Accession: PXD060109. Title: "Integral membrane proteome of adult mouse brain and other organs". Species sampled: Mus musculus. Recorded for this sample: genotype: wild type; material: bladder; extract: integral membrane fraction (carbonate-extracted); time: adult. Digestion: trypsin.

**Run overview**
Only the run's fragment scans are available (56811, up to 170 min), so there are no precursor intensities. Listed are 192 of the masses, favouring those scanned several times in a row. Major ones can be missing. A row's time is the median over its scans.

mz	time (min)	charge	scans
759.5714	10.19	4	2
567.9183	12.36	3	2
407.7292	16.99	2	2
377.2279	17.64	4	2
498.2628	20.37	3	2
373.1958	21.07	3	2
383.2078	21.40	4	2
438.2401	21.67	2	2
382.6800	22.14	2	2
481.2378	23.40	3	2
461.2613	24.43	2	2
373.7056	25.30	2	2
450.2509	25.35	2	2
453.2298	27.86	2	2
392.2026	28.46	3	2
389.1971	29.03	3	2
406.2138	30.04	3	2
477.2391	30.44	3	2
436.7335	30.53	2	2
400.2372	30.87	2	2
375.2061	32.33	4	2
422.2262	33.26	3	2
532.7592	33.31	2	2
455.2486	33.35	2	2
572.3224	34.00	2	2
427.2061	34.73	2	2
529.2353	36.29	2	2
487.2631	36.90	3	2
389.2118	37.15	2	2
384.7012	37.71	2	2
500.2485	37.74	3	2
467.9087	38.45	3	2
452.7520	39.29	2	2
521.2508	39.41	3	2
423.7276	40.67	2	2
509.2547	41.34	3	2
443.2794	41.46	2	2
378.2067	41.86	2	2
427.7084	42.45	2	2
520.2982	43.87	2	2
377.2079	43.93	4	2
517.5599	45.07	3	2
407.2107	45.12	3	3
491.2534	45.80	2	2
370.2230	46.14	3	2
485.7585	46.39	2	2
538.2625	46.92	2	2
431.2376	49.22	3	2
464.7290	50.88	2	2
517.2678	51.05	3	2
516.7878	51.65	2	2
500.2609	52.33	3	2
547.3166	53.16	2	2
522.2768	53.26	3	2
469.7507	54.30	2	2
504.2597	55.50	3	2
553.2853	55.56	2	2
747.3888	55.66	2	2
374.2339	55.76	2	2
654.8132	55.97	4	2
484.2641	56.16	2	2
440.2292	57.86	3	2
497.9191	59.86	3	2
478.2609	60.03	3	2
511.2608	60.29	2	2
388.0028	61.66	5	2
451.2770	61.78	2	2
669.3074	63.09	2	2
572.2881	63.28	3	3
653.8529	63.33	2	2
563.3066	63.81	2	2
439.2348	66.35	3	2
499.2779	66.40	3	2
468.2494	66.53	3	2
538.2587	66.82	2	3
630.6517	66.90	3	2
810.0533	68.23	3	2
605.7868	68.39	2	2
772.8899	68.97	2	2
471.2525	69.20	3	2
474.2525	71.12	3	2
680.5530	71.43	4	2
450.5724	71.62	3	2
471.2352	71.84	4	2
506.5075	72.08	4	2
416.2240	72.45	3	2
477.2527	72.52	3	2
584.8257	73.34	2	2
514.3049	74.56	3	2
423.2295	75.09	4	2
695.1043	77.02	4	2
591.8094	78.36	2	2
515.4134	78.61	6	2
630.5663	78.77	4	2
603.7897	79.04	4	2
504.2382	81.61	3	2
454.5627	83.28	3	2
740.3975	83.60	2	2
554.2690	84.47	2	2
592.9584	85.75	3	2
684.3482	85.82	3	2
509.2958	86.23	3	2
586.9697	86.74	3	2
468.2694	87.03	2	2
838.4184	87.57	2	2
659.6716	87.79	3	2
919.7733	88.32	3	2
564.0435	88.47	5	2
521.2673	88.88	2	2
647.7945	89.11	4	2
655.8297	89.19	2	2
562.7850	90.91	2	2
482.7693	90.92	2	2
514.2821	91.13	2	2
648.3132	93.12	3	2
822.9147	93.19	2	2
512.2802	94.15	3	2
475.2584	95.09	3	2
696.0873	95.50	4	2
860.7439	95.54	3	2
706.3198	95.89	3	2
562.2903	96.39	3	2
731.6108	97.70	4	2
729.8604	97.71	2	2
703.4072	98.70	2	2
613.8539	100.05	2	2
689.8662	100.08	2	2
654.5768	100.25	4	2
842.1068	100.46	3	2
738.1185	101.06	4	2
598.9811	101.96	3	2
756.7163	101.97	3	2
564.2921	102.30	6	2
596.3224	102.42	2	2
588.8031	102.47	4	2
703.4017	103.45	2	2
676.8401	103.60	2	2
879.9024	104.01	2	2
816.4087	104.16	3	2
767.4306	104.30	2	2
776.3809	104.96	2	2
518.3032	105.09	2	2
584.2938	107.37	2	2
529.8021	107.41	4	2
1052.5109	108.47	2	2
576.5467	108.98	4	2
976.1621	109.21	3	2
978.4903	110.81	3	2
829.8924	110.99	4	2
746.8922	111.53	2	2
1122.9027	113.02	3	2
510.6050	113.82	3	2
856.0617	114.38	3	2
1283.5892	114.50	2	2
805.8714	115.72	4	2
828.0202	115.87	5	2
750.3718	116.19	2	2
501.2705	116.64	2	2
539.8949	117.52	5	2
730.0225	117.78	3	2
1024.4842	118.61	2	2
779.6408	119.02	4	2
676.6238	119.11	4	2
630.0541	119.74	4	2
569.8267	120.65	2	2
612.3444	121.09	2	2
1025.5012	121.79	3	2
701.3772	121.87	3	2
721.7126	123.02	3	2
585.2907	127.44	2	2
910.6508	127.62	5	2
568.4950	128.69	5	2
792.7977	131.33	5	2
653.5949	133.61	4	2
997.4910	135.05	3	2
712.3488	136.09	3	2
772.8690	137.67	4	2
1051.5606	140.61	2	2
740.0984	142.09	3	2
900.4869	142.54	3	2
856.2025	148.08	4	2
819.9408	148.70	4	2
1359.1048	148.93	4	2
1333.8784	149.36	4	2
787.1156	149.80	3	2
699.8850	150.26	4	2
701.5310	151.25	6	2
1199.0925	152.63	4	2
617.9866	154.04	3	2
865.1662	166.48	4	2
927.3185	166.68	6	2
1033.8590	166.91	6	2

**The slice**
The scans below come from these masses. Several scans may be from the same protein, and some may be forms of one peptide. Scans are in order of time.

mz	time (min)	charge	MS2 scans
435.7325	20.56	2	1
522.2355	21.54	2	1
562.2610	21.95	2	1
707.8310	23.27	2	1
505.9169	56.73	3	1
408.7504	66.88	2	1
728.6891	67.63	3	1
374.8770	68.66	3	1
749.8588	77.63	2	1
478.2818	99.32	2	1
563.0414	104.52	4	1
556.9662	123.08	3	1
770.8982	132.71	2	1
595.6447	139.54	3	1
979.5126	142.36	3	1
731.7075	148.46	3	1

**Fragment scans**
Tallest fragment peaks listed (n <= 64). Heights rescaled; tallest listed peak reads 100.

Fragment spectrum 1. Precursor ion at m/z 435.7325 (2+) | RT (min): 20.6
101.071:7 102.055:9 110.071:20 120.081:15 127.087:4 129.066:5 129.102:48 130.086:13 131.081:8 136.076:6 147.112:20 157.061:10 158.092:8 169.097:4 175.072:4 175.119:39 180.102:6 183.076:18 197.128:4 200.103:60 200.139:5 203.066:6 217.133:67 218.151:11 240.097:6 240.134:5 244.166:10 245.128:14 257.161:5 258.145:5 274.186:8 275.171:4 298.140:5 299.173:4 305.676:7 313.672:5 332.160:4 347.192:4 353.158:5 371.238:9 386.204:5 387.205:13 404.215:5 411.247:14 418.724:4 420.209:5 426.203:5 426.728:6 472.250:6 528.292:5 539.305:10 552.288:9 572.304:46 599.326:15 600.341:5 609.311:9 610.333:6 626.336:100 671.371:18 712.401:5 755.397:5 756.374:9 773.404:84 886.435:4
Ions assigned: 175.119 y1 +R | 274.186 y2 +V | 411.247 y3 +H | 539.305 y4 +Q | 626.336 y5 +S | 313.672 y5 2+ | 773.404 y6 +F | 387.205 y6 2+ | 245.128 b2 +PF | 332.160 b3 +S | 158.092 y1-NH3 | 257.161 y2-NH3 | 609.311 y5-NH3 | 755.397 y6-H2O | 756.374 y6-NH3 | 217.133 a2 | 426.728 precursor-H2O 2+ | 353.158 int(SQH) | 101.071 imm Q | 110.071 imm H | 120.081 imm F
Likeliest peptide: PFSQHVR
Posterior probability: 0.99
Protein: Large ribosomal subunit protein eL6 (Rpl6, P47911)

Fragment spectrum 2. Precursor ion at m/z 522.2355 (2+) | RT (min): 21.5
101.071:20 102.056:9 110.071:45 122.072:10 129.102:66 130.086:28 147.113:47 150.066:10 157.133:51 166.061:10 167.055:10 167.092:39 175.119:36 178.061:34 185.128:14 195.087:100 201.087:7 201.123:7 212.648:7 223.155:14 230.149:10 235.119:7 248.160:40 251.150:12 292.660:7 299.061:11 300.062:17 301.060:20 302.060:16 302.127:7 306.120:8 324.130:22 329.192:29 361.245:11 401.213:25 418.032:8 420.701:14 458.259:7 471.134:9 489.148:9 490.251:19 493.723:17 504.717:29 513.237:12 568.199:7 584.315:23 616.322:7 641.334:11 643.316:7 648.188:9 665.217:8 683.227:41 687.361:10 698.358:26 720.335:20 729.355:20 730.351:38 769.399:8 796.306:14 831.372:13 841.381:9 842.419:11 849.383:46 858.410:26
Ions assigned: 147.113 y1 +K | 248.160 y2 +T | 361.245 y3 +I | 720.335 y6 +EDD | 849.383 y7 +E | 493.723 y8 2+ +H | 195.087 b2 +GH | 324.130 b3 +E | 568.199 b5 +ED | 683.227 b6 +D | 796.306 b7 +I | 129.102 y1-H2O | 130.086 y1-NH3 | 230.149 y2-H2O | 458.259 y4-H2O | 831.372 y7-H2O | 306.120 b3-H2O | 665.217 b6-H2O | 167.092 a2 | 489.148 int(EEDD) | 102.056 imm E | 110.071 imm H
Likeliest peptide: GHEEDDITK
Posterior probability: 0.99
Protein: Wolframin (Wfs1, P56695)
Further peaks fit a co-eluting peptide: AIQSNQPER (2+), giving 175.119 y1 | 185.128 b2 | 401.213 y3 | 643.316 y5 | 730.351 y6 | 858.410 y7

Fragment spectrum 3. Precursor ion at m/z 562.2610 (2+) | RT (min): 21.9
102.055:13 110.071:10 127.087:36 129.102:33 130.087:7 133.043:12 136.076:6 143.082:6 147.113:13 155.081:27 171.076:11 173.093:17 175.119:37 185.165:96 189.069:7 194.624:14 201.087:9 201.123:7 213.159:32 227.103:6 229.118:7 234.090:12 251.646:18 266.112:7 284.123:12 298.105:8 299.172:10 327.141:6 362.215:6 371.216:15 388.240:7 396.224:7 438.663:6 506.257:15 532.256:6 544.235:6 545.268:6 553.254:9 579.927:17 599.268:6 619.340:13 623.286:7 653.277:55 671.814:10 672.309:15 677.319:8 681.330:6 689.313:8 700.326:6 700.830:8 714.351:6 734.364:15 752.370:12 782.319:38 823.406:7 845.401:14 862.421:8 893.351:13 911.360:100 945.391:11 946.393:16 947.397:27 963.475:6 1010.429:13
Ions assigned: 175.119 y1 +R | 388.240 y3 +GR | 251.646 y4 2+ +N | 653.277 y5 +C(triox) | 327.141 y5 2+ | 782.319 y6 +E | 911.360 y7 +E | 1010.429 y8 +V | 213.159 b2 +LV | 371.216 y3-NH3 | 893.351 y7-H2O | 185.165 a2 | 553.254 precursor-H2O 2+ | 201.123 int(VE-CO) | 229.118 int(VE) | 102.055 imm E
Likeliest peptide: LVEEC(triox)NGRR
Posterior probability: 0.90
Protein: Phosphatidylserine lipase ABHD16A (Abhd16a, Q9Z1Q2)

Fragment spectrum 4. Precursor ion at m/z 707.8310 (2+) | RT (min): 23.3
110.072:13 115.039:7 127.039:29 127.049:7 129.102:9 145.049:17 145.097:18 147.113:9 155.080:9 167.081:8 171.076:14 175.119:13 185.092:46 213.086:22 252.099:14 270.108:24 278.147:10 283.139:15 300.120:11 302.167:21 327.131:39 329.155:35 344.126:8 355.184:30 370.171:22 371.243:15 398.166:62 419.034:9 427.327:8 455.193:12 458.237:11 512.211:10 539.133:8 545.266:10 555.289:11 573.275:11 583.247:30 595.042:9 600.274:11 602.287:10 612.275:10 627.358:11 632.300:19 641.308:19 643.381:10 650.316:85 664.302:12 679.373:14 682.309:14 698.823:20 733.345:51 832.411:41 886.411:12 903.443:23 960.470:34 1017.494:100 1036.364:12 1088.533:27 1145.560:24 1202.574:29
Ions assigned: 147.113 y1 +K | 458.237 y4 +SHS | 545.266 y5 +S | 632.300 y6 +S | 733.345 y7 +T | 832.411 y8 +V | 903.443 y9 +A | 960.470 y10 +G | 1017.494 y11 +G | 1088.533 y12 +A | 1145.560 y13 +G | 573.275 y13 2+ | 1202.574 y14 +G | 650.316 y15 2+ +P | 213.086 b2 +DP | 270.108 b3 +G | 327.131 b4 +G | 398.166 b5 +A | 455.193 b6 +G | 512.211 b7 +G | 583.247 b8 +A | 682.309 b9 +V | 129.102 y1-H2O | 641.308 y15-H2O 2+ | 252.099 b3-H2O | 664.302 b9-H2O | 185.092 a2 | 370.171 a5 | 698.823 precursor-H2O 2+ | 155.080 int(PG) | 283.139 int(PGGA) | 110.072 imm H
Likeliest peptide: DPGGAGGAVTSSSHSK
Posterior probability: 0.99
Protein: Protein FAM83H (Fam83h, Q148V8)

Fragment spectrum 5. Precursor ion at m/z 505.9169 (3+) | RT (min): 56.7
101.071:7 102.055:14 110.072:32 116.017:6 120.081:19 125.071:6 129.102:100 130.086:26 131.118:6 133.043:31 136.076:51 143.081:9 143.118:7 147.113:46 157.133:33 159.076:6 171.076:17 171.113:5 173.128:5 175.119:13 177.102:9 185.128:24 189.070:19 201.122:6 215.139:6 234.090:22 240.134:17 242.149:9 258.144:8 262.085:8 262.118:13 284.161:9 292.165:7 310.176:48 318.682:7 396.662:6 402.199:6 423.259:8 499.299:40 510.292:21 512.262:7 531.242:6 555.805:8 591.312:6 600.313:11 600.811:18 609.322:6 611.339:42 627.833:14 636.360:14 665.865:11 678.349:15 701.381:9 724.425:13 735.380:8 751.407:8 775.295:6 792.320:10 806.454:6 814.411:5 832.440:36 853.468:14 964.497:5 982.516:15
Ions assigned: 147.113 y1 +K | 310.176 y2 +Y | 423.259 y3 +I | 510.292 y4 +S | 611.339 y5 +T | 724.425 y6 +I | 853.468 y7 +E | 982.516 y8 +E | 555.805 y9 2+ +K | 627.833 y11 2+ +GS | 678.349 y12 2+ +T | 262.085 b2 +C(cam)T | 792.320 b7 | 396.662 b7 2+ | 129.102 y1-H2O | 130.086 y1-NH3 | 292.165 y2-H2O | 964.497 y8-H2O | 775.295 b7-NH3 | 133.043 a1 | 234.090 a2 | 402.199 int(GSKE) | 102.055 imm E | 136.076 imm Y
Likeliest peptide: C(cam)TGSKEEITSIYK
Posterior probability: 0.99
Protein: GPI inositol-deacylase (Pgap1, Q3UUQ7)

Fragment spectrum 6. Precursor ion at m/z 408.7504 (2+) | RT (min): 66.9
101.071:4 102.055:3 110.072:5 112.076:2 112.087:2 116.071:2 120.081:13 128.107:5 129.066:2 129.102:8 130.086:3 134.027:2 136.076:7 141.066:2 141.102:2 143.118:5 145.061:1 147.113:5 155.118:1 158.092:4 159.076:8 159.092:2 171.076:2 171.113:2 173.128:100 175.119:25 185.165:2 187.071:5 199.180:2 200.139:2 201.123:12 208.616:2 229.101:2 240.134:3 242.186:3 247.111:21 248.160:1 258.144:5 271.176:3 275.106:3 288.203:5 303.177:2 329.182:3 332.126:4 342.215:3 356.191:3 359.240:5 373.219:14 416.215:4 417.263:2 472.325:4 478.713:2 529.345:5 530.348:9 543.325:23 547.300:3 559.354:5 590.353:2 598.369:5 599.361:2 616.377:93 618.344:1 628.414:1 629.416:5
Ions assigned: 175.119 y1 +R | 288.203 y2 +L | 359.240 y3 +A | 472.325 y4 +I | 559.354 y5 +S | 616.377 y6 +G | 201.123 b2 +SI | 258.144 b3 +G | 158.092 y1-NH3 | 271.176 y2-NH3 | 342.215 y3-NH3 | 598.369 y6-H2O | 240.134 b3-H2O | 173.128 a2 | 143.118 int(IG-CO) | 145.061 int(GS) | 171.113 int(IG) | 329.182 int(GSIA) | 112.087 imm R-NH3
Likeliest peptide: SIGSIALR
Posterior probability: 0.99
Protein: GPI inositol-deacylase (Pgap1, Q3UUQ7)

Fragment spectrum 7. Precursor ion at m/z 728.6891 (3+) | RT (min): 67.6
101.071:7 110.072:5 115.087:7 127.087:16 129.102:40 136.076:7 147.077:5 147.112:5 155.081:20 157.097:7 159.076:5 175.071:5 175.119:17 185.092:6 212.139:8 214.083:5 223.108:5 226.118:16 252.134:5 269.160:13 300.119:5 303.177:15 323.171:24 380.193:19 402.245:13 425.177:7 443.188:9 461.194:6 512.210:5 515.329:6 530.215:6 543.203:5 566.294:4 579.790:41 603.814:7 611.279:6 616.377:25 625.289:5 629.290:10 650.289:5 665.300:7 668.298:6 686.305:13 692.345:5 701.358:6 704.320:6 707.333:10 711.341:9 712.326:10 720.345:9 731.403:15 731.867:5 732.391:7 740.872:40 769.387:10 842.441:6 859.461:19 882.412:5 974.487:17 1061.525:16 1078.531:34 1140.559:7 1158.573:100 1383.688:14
Ions assigned: 175.119 y1 +R | 303.177 y2 +Q | 402.245 y3 +V | 515.329 y4 +L | 616.377 y5 +T | 731.403 y6 +D | 859.461 y7 +Q | 974.487 y8 +D | 1061.525 y9 +S | 1158.573 y10 +P | 579.790 y10 2+ | 1383.688 y12 +PQ | 692.345 y12 2+ | 740.872 y13 2+ +P | 769.387 y14 2+ +G | 175.071 b2 +SS | 461.194 b6 | 704.320 b9 +SVG | 842.441 y7-NH3 | 1140.559 y10-H2O | 731.867 y13-H2O 2+ | 214.083 b3-H2O | 443.188 b6-H2O | 530.215 b7-H2O | 629.290 b8-H2O | 686.305 b9-H2O | 147.077 a2 | 127.087 int(GP-CO) | 129.102 int(VG-CO) | 155.081 int(GP) | 157.097 int(VG) | 159.076 int(GT) | 185.092 int(PS) | 226.118 int(PQ) | 252.134 int(GPP) | 300.119 int(PSD) | 323.171 int(PPQ) | 380.193 int(GPPQ) | 543.203 int(PSDQD) | 101.071 imm Q
Likeliest peptide: SSGTGASVGPPQPSDQDTLVQR
Posterior probability: 0.99
Protein: PDZ and LIM domain protein 5 (Pdlim5, Q8CI51)

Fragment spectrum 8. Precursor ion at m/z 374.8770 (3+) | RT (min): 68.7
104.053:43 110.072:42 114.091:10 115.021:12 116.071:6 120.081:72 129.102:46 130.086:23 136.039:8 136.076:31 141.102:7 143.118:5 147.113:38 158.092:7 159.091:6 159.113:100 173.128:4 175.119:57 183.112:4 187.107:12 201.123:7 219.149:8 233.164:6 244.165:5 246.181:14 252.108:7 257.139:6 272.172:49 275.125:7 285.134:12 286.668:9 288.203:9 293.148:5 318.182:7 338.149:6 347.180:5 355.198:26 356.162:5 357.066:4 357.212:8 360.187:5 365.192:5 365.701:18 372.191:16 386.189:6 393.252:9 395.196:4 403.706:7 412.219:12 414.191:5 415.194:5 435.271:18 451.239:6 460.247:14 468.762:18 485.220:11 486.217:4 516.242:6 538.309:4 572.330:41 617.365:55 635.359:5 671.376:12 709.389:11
Ions assigned: 175.119 y1 +R | 288.203 y2 +I | 435.271 y3 +F | 572.330 y4 +H | 286.668 y4 2+ | 709.389 y5 +H | 355.198 y5 2+ | 412.219 y6 2+ +N | 468.762 y7 2+ +L | 187.107 b2 +SV | 158.092 y1-NH3 | 403.706 y6-NH3 2+ | 460.247 y7-NH3 2+ | 159.113 a2 | 252.108 int(NH) | 257.139 int(HF-CO) | 275.125 int(HH) | 285.134 int(HF) | 365.192 int(LNH) | 110.072 imm H | 120.081 imm F
Likeliest peptide: SVLNHHFIR
Posterior probability: 0.99
Protein: GPI inositol-deacylase (Pgap1, Q3UUQ7)

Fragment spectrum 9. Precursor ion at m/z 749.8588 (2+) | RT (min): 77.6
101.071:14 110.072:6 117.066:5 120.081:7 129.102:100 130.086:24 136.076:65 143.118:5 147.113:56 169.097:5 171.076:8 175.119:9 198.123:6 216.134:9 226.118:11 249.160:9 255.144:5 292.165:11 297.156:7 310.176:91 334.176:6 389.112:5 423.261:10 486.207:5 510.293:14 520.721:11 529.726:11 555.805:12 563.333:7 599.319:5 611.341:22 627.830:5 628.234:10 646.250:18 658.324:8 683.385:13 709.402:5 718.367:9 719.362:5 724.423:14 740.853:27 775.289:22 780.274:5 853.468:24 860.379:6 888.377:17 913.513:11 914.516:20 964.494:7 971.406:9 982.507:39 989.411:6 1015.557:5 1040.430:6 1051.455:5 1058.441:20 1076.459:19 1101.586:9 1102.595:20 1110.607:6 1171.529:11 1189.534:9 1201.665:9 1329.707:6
Relative to scan 5, the neutral mass is about 17.03 Da lighter. The peaks in common include scan 5's y3, y4, y5, y6, y7, y8, y9 2+ and y11 2+. Shifted by that mass: scan 5's b7 to 775.289.
Ions assigned: 147.113 y1 +K | 310.176 y2 +Y | 423.261 y3 +I | 510.293 y4 +S | 611.341 y5 +T | 724.423 y6 +I | 853.468 y7 +E | 982.507 y8 +E | 1110.607 y9 +K | 555.805 y9 2+ | 599.319 y10 2+ +S | 627.830 y11 2+ +G | 389.112 b4 | 646.250 b6 +KE | 775.289 b7 +E | 888.377 b8 +I | 989.411 b9 +T | 1076.459 b10 +S | 1189.534 b11 +I | 129.102 y1-H2O | 130.086 y1-NH3 | 292.165 y2-H2O | 964.494 y8-H2O | 628.234 b6-H2O | 971.406 b9-H2O | 486.207 b9-H2O 2+ | 1058.441 b10-H2O | 529.726 b10-H2O 2+ | 1171.529 b11-H2O | 860.379 a8 | 740.853 precursor-H2O 2+ | 198.123 int(SK-H2O) | 216.134 int(SK) | 136.076 imm Y
Likeliest peptide: C(pyrocam)TGSKEEITSIYK
Posterior probability: 0.75
Protein: GPI inositol-deacylase (Pgap1, Q3UUQ7), if the peptide is right

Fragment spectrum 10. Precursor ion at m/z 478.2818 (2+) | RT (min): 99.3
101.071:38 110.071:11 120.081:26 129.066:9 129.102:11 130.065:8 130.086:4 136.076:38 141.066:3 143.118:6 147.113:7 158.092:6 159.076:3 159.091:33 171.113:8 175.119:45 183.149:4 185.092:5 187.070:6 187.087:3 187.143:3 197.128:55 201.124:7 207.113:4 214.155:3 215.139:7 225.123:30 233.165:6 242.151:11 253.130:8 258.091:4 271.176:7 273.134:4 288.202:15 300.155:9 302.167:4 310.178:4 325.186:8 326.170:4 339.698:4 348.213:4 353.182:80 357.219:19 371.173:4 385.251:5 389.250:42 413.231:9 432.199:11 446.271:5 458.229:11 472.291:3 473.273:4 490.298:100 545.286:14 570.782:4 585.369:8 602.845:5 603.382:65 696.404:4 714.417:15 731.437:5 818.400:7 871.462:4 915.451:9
Ions assigned: 175.119 y1 +R | 288.202 y2 +I | 389.250 y3 +T | 490.298 y4 +T | 603.382 y5 +L | 731.437 y6 +Q | 225.123 b2 +(pyro)-QL | 353.182 b3 +Q | 158.092 y1-NH3 | 271.176 y2-NH3 | 472.291 y4-H2O | 473.273 y4-NH3 | 585.369 y5-H2O | 714.417 y6-NH3 | 357.219 y6-H2O 2+ | 207.113 b2-H2O | 197.128 a2 | 325.186 a3 | 187.143 int(LT-CO) | 214.155 int(LQ-CO) | 215.139 int(LT) | 242.151 int(LQ) | 101.071 imm Q
Likeliest peptide: (pyro)-QLQLTTIR
Posterior probability: 0.99
Protein: GPI inositol-deacylase (Pgap1, Q3UUQ7)

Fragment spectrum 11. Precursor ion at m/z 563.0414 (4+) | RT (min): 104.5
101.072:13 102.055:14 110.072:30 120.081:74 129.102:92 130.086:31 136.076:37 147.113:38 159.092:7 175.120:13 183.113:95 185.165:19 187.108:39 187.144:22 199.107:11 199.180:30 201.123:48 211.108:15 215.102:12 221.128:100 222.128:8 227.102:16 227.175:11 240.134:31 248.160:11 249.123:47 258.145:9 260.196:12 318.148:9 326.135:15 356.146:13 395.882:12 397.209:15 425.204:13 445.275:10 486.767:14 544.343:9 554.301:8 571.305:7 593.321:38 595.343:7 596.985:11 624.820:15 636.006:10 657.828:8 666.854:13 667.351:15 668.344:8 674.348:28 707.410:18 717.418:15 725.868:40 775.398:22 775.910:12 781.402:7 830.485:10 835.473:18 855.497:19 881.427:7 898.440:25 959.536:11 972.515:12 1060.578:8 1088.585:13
Ions assigned: 147.113 y1 +K | 260.196 y2 +I | 445.275 y4 +NA | 544.343 y5 +V | 707.410 y6 +Y | 835.473 y7 +Q | 972.515 y8 +H | 486.767 y8 2+ | 624.820 y10 2+ +FE | 725.868 y12 2+ +TT | 775.398 y13 2+ +V | 636.006 y16 3+ +VEK | 674.348 y17 3+ +D | 129.102 y1-H2O | 130.086 y1-NH3 | 211.108 b2-H2O | 326.135 b3-H2O | 425.204 b4-H2O | 781.402 b7-H2O | 102.055 a1 | 201.123 a2 | 101.072 imm Q | 110.072 imm H | 120.081 imm F | 136.076 imm Y
Likeliest peptide: EVDVEKVTTFEHQYVNAIK
Posterior probability: 0.99
Protein: Guanine nucleotide-binding protein subunit alpha-11 (Gna11, P21278)

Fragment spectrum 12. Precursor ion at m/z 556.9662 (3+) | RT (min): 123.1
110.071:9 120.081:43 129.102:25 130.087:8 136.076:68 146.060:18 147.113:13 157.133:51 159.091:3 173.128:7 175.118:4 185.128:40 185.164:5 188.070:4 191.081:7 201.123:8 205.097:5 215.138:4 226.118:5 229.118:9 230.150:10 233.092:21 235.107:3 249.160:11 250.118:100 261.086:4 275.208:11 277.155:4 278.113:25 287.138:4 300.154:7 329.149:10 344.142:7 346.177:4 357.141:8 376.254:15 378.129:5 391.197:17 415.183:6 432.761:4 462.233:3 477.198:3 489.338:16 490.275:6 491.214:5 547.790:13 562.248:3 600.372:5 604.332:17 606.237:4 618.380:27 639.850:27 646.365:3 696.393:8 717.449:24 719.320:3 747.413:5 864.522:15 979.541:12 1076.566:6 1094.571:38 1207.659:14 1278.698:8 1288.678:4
Ions assigned: 147.113 y1 +K | 275.208 y2 +K | 376.254 y3 +T | 489.338 y4 +L | 618.380 y5 +E | 717.449 y6 +V | 864.522 y7 +F | 432.761 y7 2+ | 979.541 y8 +D | 490.275 y8 2+ | 1094.571 y9 +D | 547.790 y9 2+ | 1207.659 y10 +L | 604.332 y10 2+ | 1278.698 y11 +A | 639.850 y11 2+ | 696.393 y12 2+ +I | 278.113 b2 +NY | 391.197 b3 +I | 462.233 b4 +A | 129.102 y1-H2O | 130.087 y1-NH3 | 600.372 y5-H2O | 1076.566 y9-H2O | 261.086 b2-NH3 | 250.118 a2 | 157.133 int(IA-CO) | 185.128 int(IA) | 201.123 int(LD-CO) | 215.138 int(LT) | 229.118 int(LD) | 230.150 int(TK) | 249.160 int(YI-CO) | 277.155 int(YI) | 300.154 int(ALD) | 344.142 int(LDD) | 378.129 int(DDF) | 415.183 int(ALDD) | 477.198 int(DDFV) | 491.214 int(LDDF) | 120.081 imm F | 136.076 imm Y
Likeliest peptide: NYIALDDFVELTKK
Posterior probability: 0.99
Protein: Wolframin (Wfs1, P56695)

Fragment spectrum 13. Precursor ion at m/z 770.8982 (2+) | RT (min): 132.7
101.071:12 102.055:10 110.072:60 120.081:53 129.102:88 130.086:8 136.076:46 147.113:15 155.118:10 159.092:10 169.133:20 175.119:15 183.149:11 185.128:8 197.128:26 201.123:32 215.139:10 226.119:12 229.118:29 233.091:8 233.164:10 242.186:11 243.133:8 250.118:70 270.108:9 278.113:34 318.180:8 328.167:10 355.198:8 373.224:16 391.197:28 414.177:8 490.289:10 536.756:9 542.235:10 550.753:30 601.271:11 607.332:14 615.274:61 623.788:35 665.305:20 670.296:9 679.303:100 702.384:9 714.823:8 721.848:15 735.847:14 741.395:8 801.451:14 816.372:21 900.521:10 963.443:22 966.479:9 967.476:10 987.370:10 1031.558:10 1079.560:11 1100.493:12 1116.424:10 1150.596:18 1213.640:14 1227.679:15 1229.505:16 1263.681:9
Compared with scan 12, the neutral mass is about 128.09 Da lighter. Shared peaks include scan 12's b2, b3 and y1. Shifted by that mass: scan 12's y5 to 490.289 (y4 here), y9 to 966.479 (y8 here), y10 to 1079.560 (y9 here), y11 to 1150.596 (y10 here).
Ions assigned: 147.113 y1 +K | 490.289 y4 +ELT | 966.479 y8 | 1079.560 y9 +L | 1150.596 y10 +A | 1263.681 y11 +I | 278.113 b2 +NY | 391.197 b3 +I | 129.102 y1-H2O | 130.086 y1-NH3 | 250.118 a2 | 102.055 imm E | 120.081 imm F | 136.076 imm Y | 967.476 y8 isotope
Likeliest peptide: NYIALDDFVELTK
Posterior probability: 0.99
Protein: Wolframin (Wfs1, P56695)

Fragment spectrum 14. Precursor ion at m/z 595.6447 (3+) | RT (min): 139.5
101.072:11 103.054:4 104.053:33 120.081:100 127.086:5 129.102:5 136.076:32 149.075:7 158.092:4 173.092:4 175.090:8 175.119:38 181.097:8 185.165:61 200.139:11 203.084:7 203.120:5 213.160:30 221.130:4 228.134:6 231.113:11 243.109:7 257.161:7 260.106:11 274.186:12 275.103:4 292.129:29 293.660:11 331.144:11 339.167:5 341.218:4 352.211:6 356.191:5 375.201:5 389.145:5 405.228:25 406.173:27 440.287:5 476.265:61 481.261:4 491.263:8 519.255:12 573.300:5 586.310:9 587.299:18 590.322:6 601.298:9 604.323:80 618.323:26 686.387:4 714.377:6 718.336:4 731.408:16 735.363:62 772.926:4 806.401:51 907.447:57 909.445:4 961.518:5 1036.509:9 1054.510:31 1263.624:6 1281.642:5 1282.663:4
Ions assigned: 175.119 y1 +R | 274.186 y2 +V | 405.228 y3 +M | 203.120 y3 2+ | 476.265 y4 +A | 604.323 y5 +Q | 735.363 y6 +M | 806.401 y7 +A | 907.447 y8 +T | 1054.510 y9 +F | 1281.642 y11 +NI | 213.160 b2 +LV | 618.323 b5 +YQN | 731.408 b6 +I | 158.092 y1-NH3 | 257.161 y2-NH3 | 587.299 y5-NH3 | 718.336 y6-NH3 | 1036.509 y9-H2O | 1263.624 y11-H2O | 601.298 b5-NH3 | 714.377 b6-NH3 | 961.518 b8-H2O | 185.165 a2 | 173.092 int(TA) | 175.090 int(AM-CO) | 200.139 int(NI-CO) | 203.084 int(AM) | 228.134 int(NI) | 243.109 int(QN) | 260.106 int(MQ) | 292.129 int(YQ) | 331.144 int(AMQ) | 356.191 int(QNI) | 375.201 int(NIF) | 406.173 int(YQN) | 519.255 int(YQNI) | 101.072 imm Q | 104.053 imm M | 120.081 imm F | 136.076 imm Y
Likeliest peptide: LVYQNIFTAMQAMVR
Posterior probability: 0.99
Protein: Guanine nucleotide-binding protein subunit alpha-11 (Gna11, P21278)

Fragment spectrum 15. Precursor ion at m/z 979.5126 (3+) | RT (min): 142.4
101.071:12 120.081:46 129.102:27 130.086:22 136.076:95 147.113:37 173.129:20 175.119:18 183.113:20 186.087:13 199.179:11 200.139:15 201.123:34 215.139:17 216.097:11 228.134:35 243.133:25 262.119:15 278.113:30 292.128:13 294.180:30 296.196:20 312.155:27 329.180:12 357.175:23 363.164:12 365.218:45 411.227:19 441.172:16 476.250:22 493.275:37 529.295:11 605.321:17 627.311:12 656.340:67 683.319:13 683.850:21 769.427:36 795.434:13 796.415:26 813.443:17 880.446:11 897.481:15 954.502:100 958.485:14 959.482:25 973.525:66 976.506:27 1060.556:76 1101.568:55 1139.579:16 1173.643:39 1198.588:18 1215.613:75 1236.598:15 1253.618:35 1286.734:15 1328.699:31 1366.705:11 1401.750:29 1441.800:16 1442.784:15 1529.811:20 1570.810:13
Ions assigned: 147.113 y1 +K | 294.180 y2 +F | 365.218 y3 +A | 183.113 y3 2+ | 493.275 y4 +Q | 656.340 y5 +Y | 769.427 y6 +I | 897.481 y7 +Q | 954.502 y8 +G | 1101.568 y9 +F | 1215.613 y10 +N | 1328.699 y11 +L | 1441.800 y12 +L | 1570.810 y13 +E | 201.123 b2 +VT | 529.295 b5 +LNT | 813.443 b8 +NGL | 976.506 b9 +Y | 1139.579 b10 +Y | 1253.618 b11 +N | 1366.705 b12 +I | 129.102 y1-H2O | 130.086 y1-NH3 | 476.250 y4-NH3 | 880.446 y7-NH3 | 1198.588 y10-NH3 | 296.196 b3-H2O | 411.227 b4-NH3 | 795.434 b8-H2O | 796.415 b8-NH3 | 958.485 b9-H2O | 959.482 b9-NH3 | 1236.598 b11-NH3 | 173.129 a2 | 186.087 int(GQ) | 200.139 int(LN-CO) | 215.139 int(TL) | 216.097 int(NT) | 228.134 int(LN) | 243.133 int(IE) | 262.119 int(NF) | 278.113 int(YN) | 292.128 int(YQ) | 329.180 int(TLN) | 357.175 int(NIE) | 363.164 int(YQA) | 441.172 int(YYN) | 101.071 imm Q | 120.081 imm F | 136.076 imm Y
Likeliest peptide: VTLNTNGLYYNIELLNFGQIYQAFK
Posterior probability: 0.99
Protein: GPI inositol-deacylase (Pgap1, Q3UUQ7)

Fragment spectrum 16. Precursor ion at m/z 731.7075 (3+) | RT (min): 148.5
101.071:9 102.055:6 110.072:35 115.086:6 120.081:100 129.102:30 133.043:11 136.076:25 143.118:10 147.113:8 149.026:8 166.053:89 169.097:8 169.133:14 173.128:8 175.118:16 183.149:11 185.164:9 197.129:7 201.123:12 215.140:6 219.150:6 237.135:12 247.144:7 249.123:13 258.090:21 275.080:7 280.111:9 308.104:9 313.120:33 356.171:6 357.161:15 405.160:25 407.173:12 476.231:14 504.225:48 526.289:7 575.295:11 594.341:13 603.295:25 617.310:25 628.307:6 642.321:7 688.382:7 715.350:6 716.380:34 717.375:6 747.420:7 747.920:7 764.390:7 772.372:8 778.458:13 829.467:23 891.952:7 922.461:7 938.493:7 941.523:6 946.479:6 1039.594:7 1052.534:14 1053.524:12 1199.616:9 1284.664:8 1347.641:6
Ions assigned: 166.053 y1 +M(ox) | 313.120 y2 +F | 197.129 b2 +VP | 357.161 b3 +C(cam) | 504.225 b4 +F | 603.295 b5 +V | 716.380 b6 +I | 829.467 b7 +I | 1039.594 b9 +PL | 747.420 b13 2+ | 102.055 y1-CH4SO | 249.123 y2-CH4SO | 1347.641 y11-NH3 | 169.133 a2 | 476.231 a4 | 688.382 a6 | 219.150 int(FV-CO) | 247.144 int(FV) | 258.090 int(PC(cam)) | 275.080 int(C(cam)N) | 280.111 int(C(cam)F-CO) | 308.104 int(C(cam)F) | 356.171 int(FHA) | 405.160 int(PC(cam)F) | 407.173 int(C(cam)FV) | 594.341 int(PLVFH) | 617.310 int(PC(cam)FVI) | 110.072 imm H | 120.081 imm F | 133.043 imm C(cam) | 747.920 b13 2+ isotope
Likeliest peptide: VPC(cam)FVIIPLVFHALC(cam)NFM(ox)
Posterior probability: 0.99
Protein: GPI inositol-deacylase (Pgap1, Q3UUQ7)

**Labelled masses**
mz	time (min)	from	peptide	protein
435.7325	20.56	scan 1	PFSQHVR	Rpl6
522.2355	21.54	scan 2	GHEEDDITK	Wfs1
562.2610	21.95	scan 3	LVEEC(triox)NGRR	Abhd16a
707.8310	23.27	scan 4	DPGGAGGAVTSSSHSK	Fam83h
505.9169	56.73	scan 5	C(cam)TGSKEEITSIYK	Pgap1
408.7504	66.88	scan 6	SIGSIALR	Pgap1
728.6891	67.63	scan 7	SSGTGASVGPPQPSDQDTLVQR	Pdlim5
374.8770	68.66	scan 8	SVLNHHFIR	Pgap1
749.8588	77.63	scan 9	C(pyrocam)TGSKEEITSIYK (uncertain)	Pgap1, if the peptide is right
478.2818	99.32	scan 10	(pyro)-QLQLTTIR	Pgap1
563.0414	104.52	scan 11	EVDVEKVTTFEHQYVNAIK	Gna11
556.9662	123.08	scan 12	NYIALDDFVELTKK	Wfs1
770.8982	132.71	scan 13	NYIALDDFVELTK	Wfs1
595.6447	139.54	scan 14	LVYQNIFTAMQAMVR	Gna11
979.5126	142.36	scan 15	VTLNTNGLYYNIELLNFGQIYQAFK	Pgap1
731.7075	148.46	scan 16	VPC(cam)FVIIPLVFHALC(cam)NFM(ox)	Pgap1

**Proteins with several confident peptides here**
- Scans 2, 12 and 13: 3 peptides of Wolframin (Wfs1, P56695). These scans cover residues 241-254 and 792-800 of its 890 residues.
- Scans 5, 6, 8, 10, 15 and 16: 6 peptides of GPI inositol-deacylase (Pgap1, Q3UUQ7). These scans cover residues 103-110, 290-297, 319-327, 482-506, 513-525 and 905-922 of its 922 residues. Scan 9 may belong here too.
- Scans 11 and 14: 2 peptides of Guanine nucleotide-binding protein subunit alpha-11 (Gna11, P21278). These scans cover residues 78-92 and 115-133 of its 359 residues.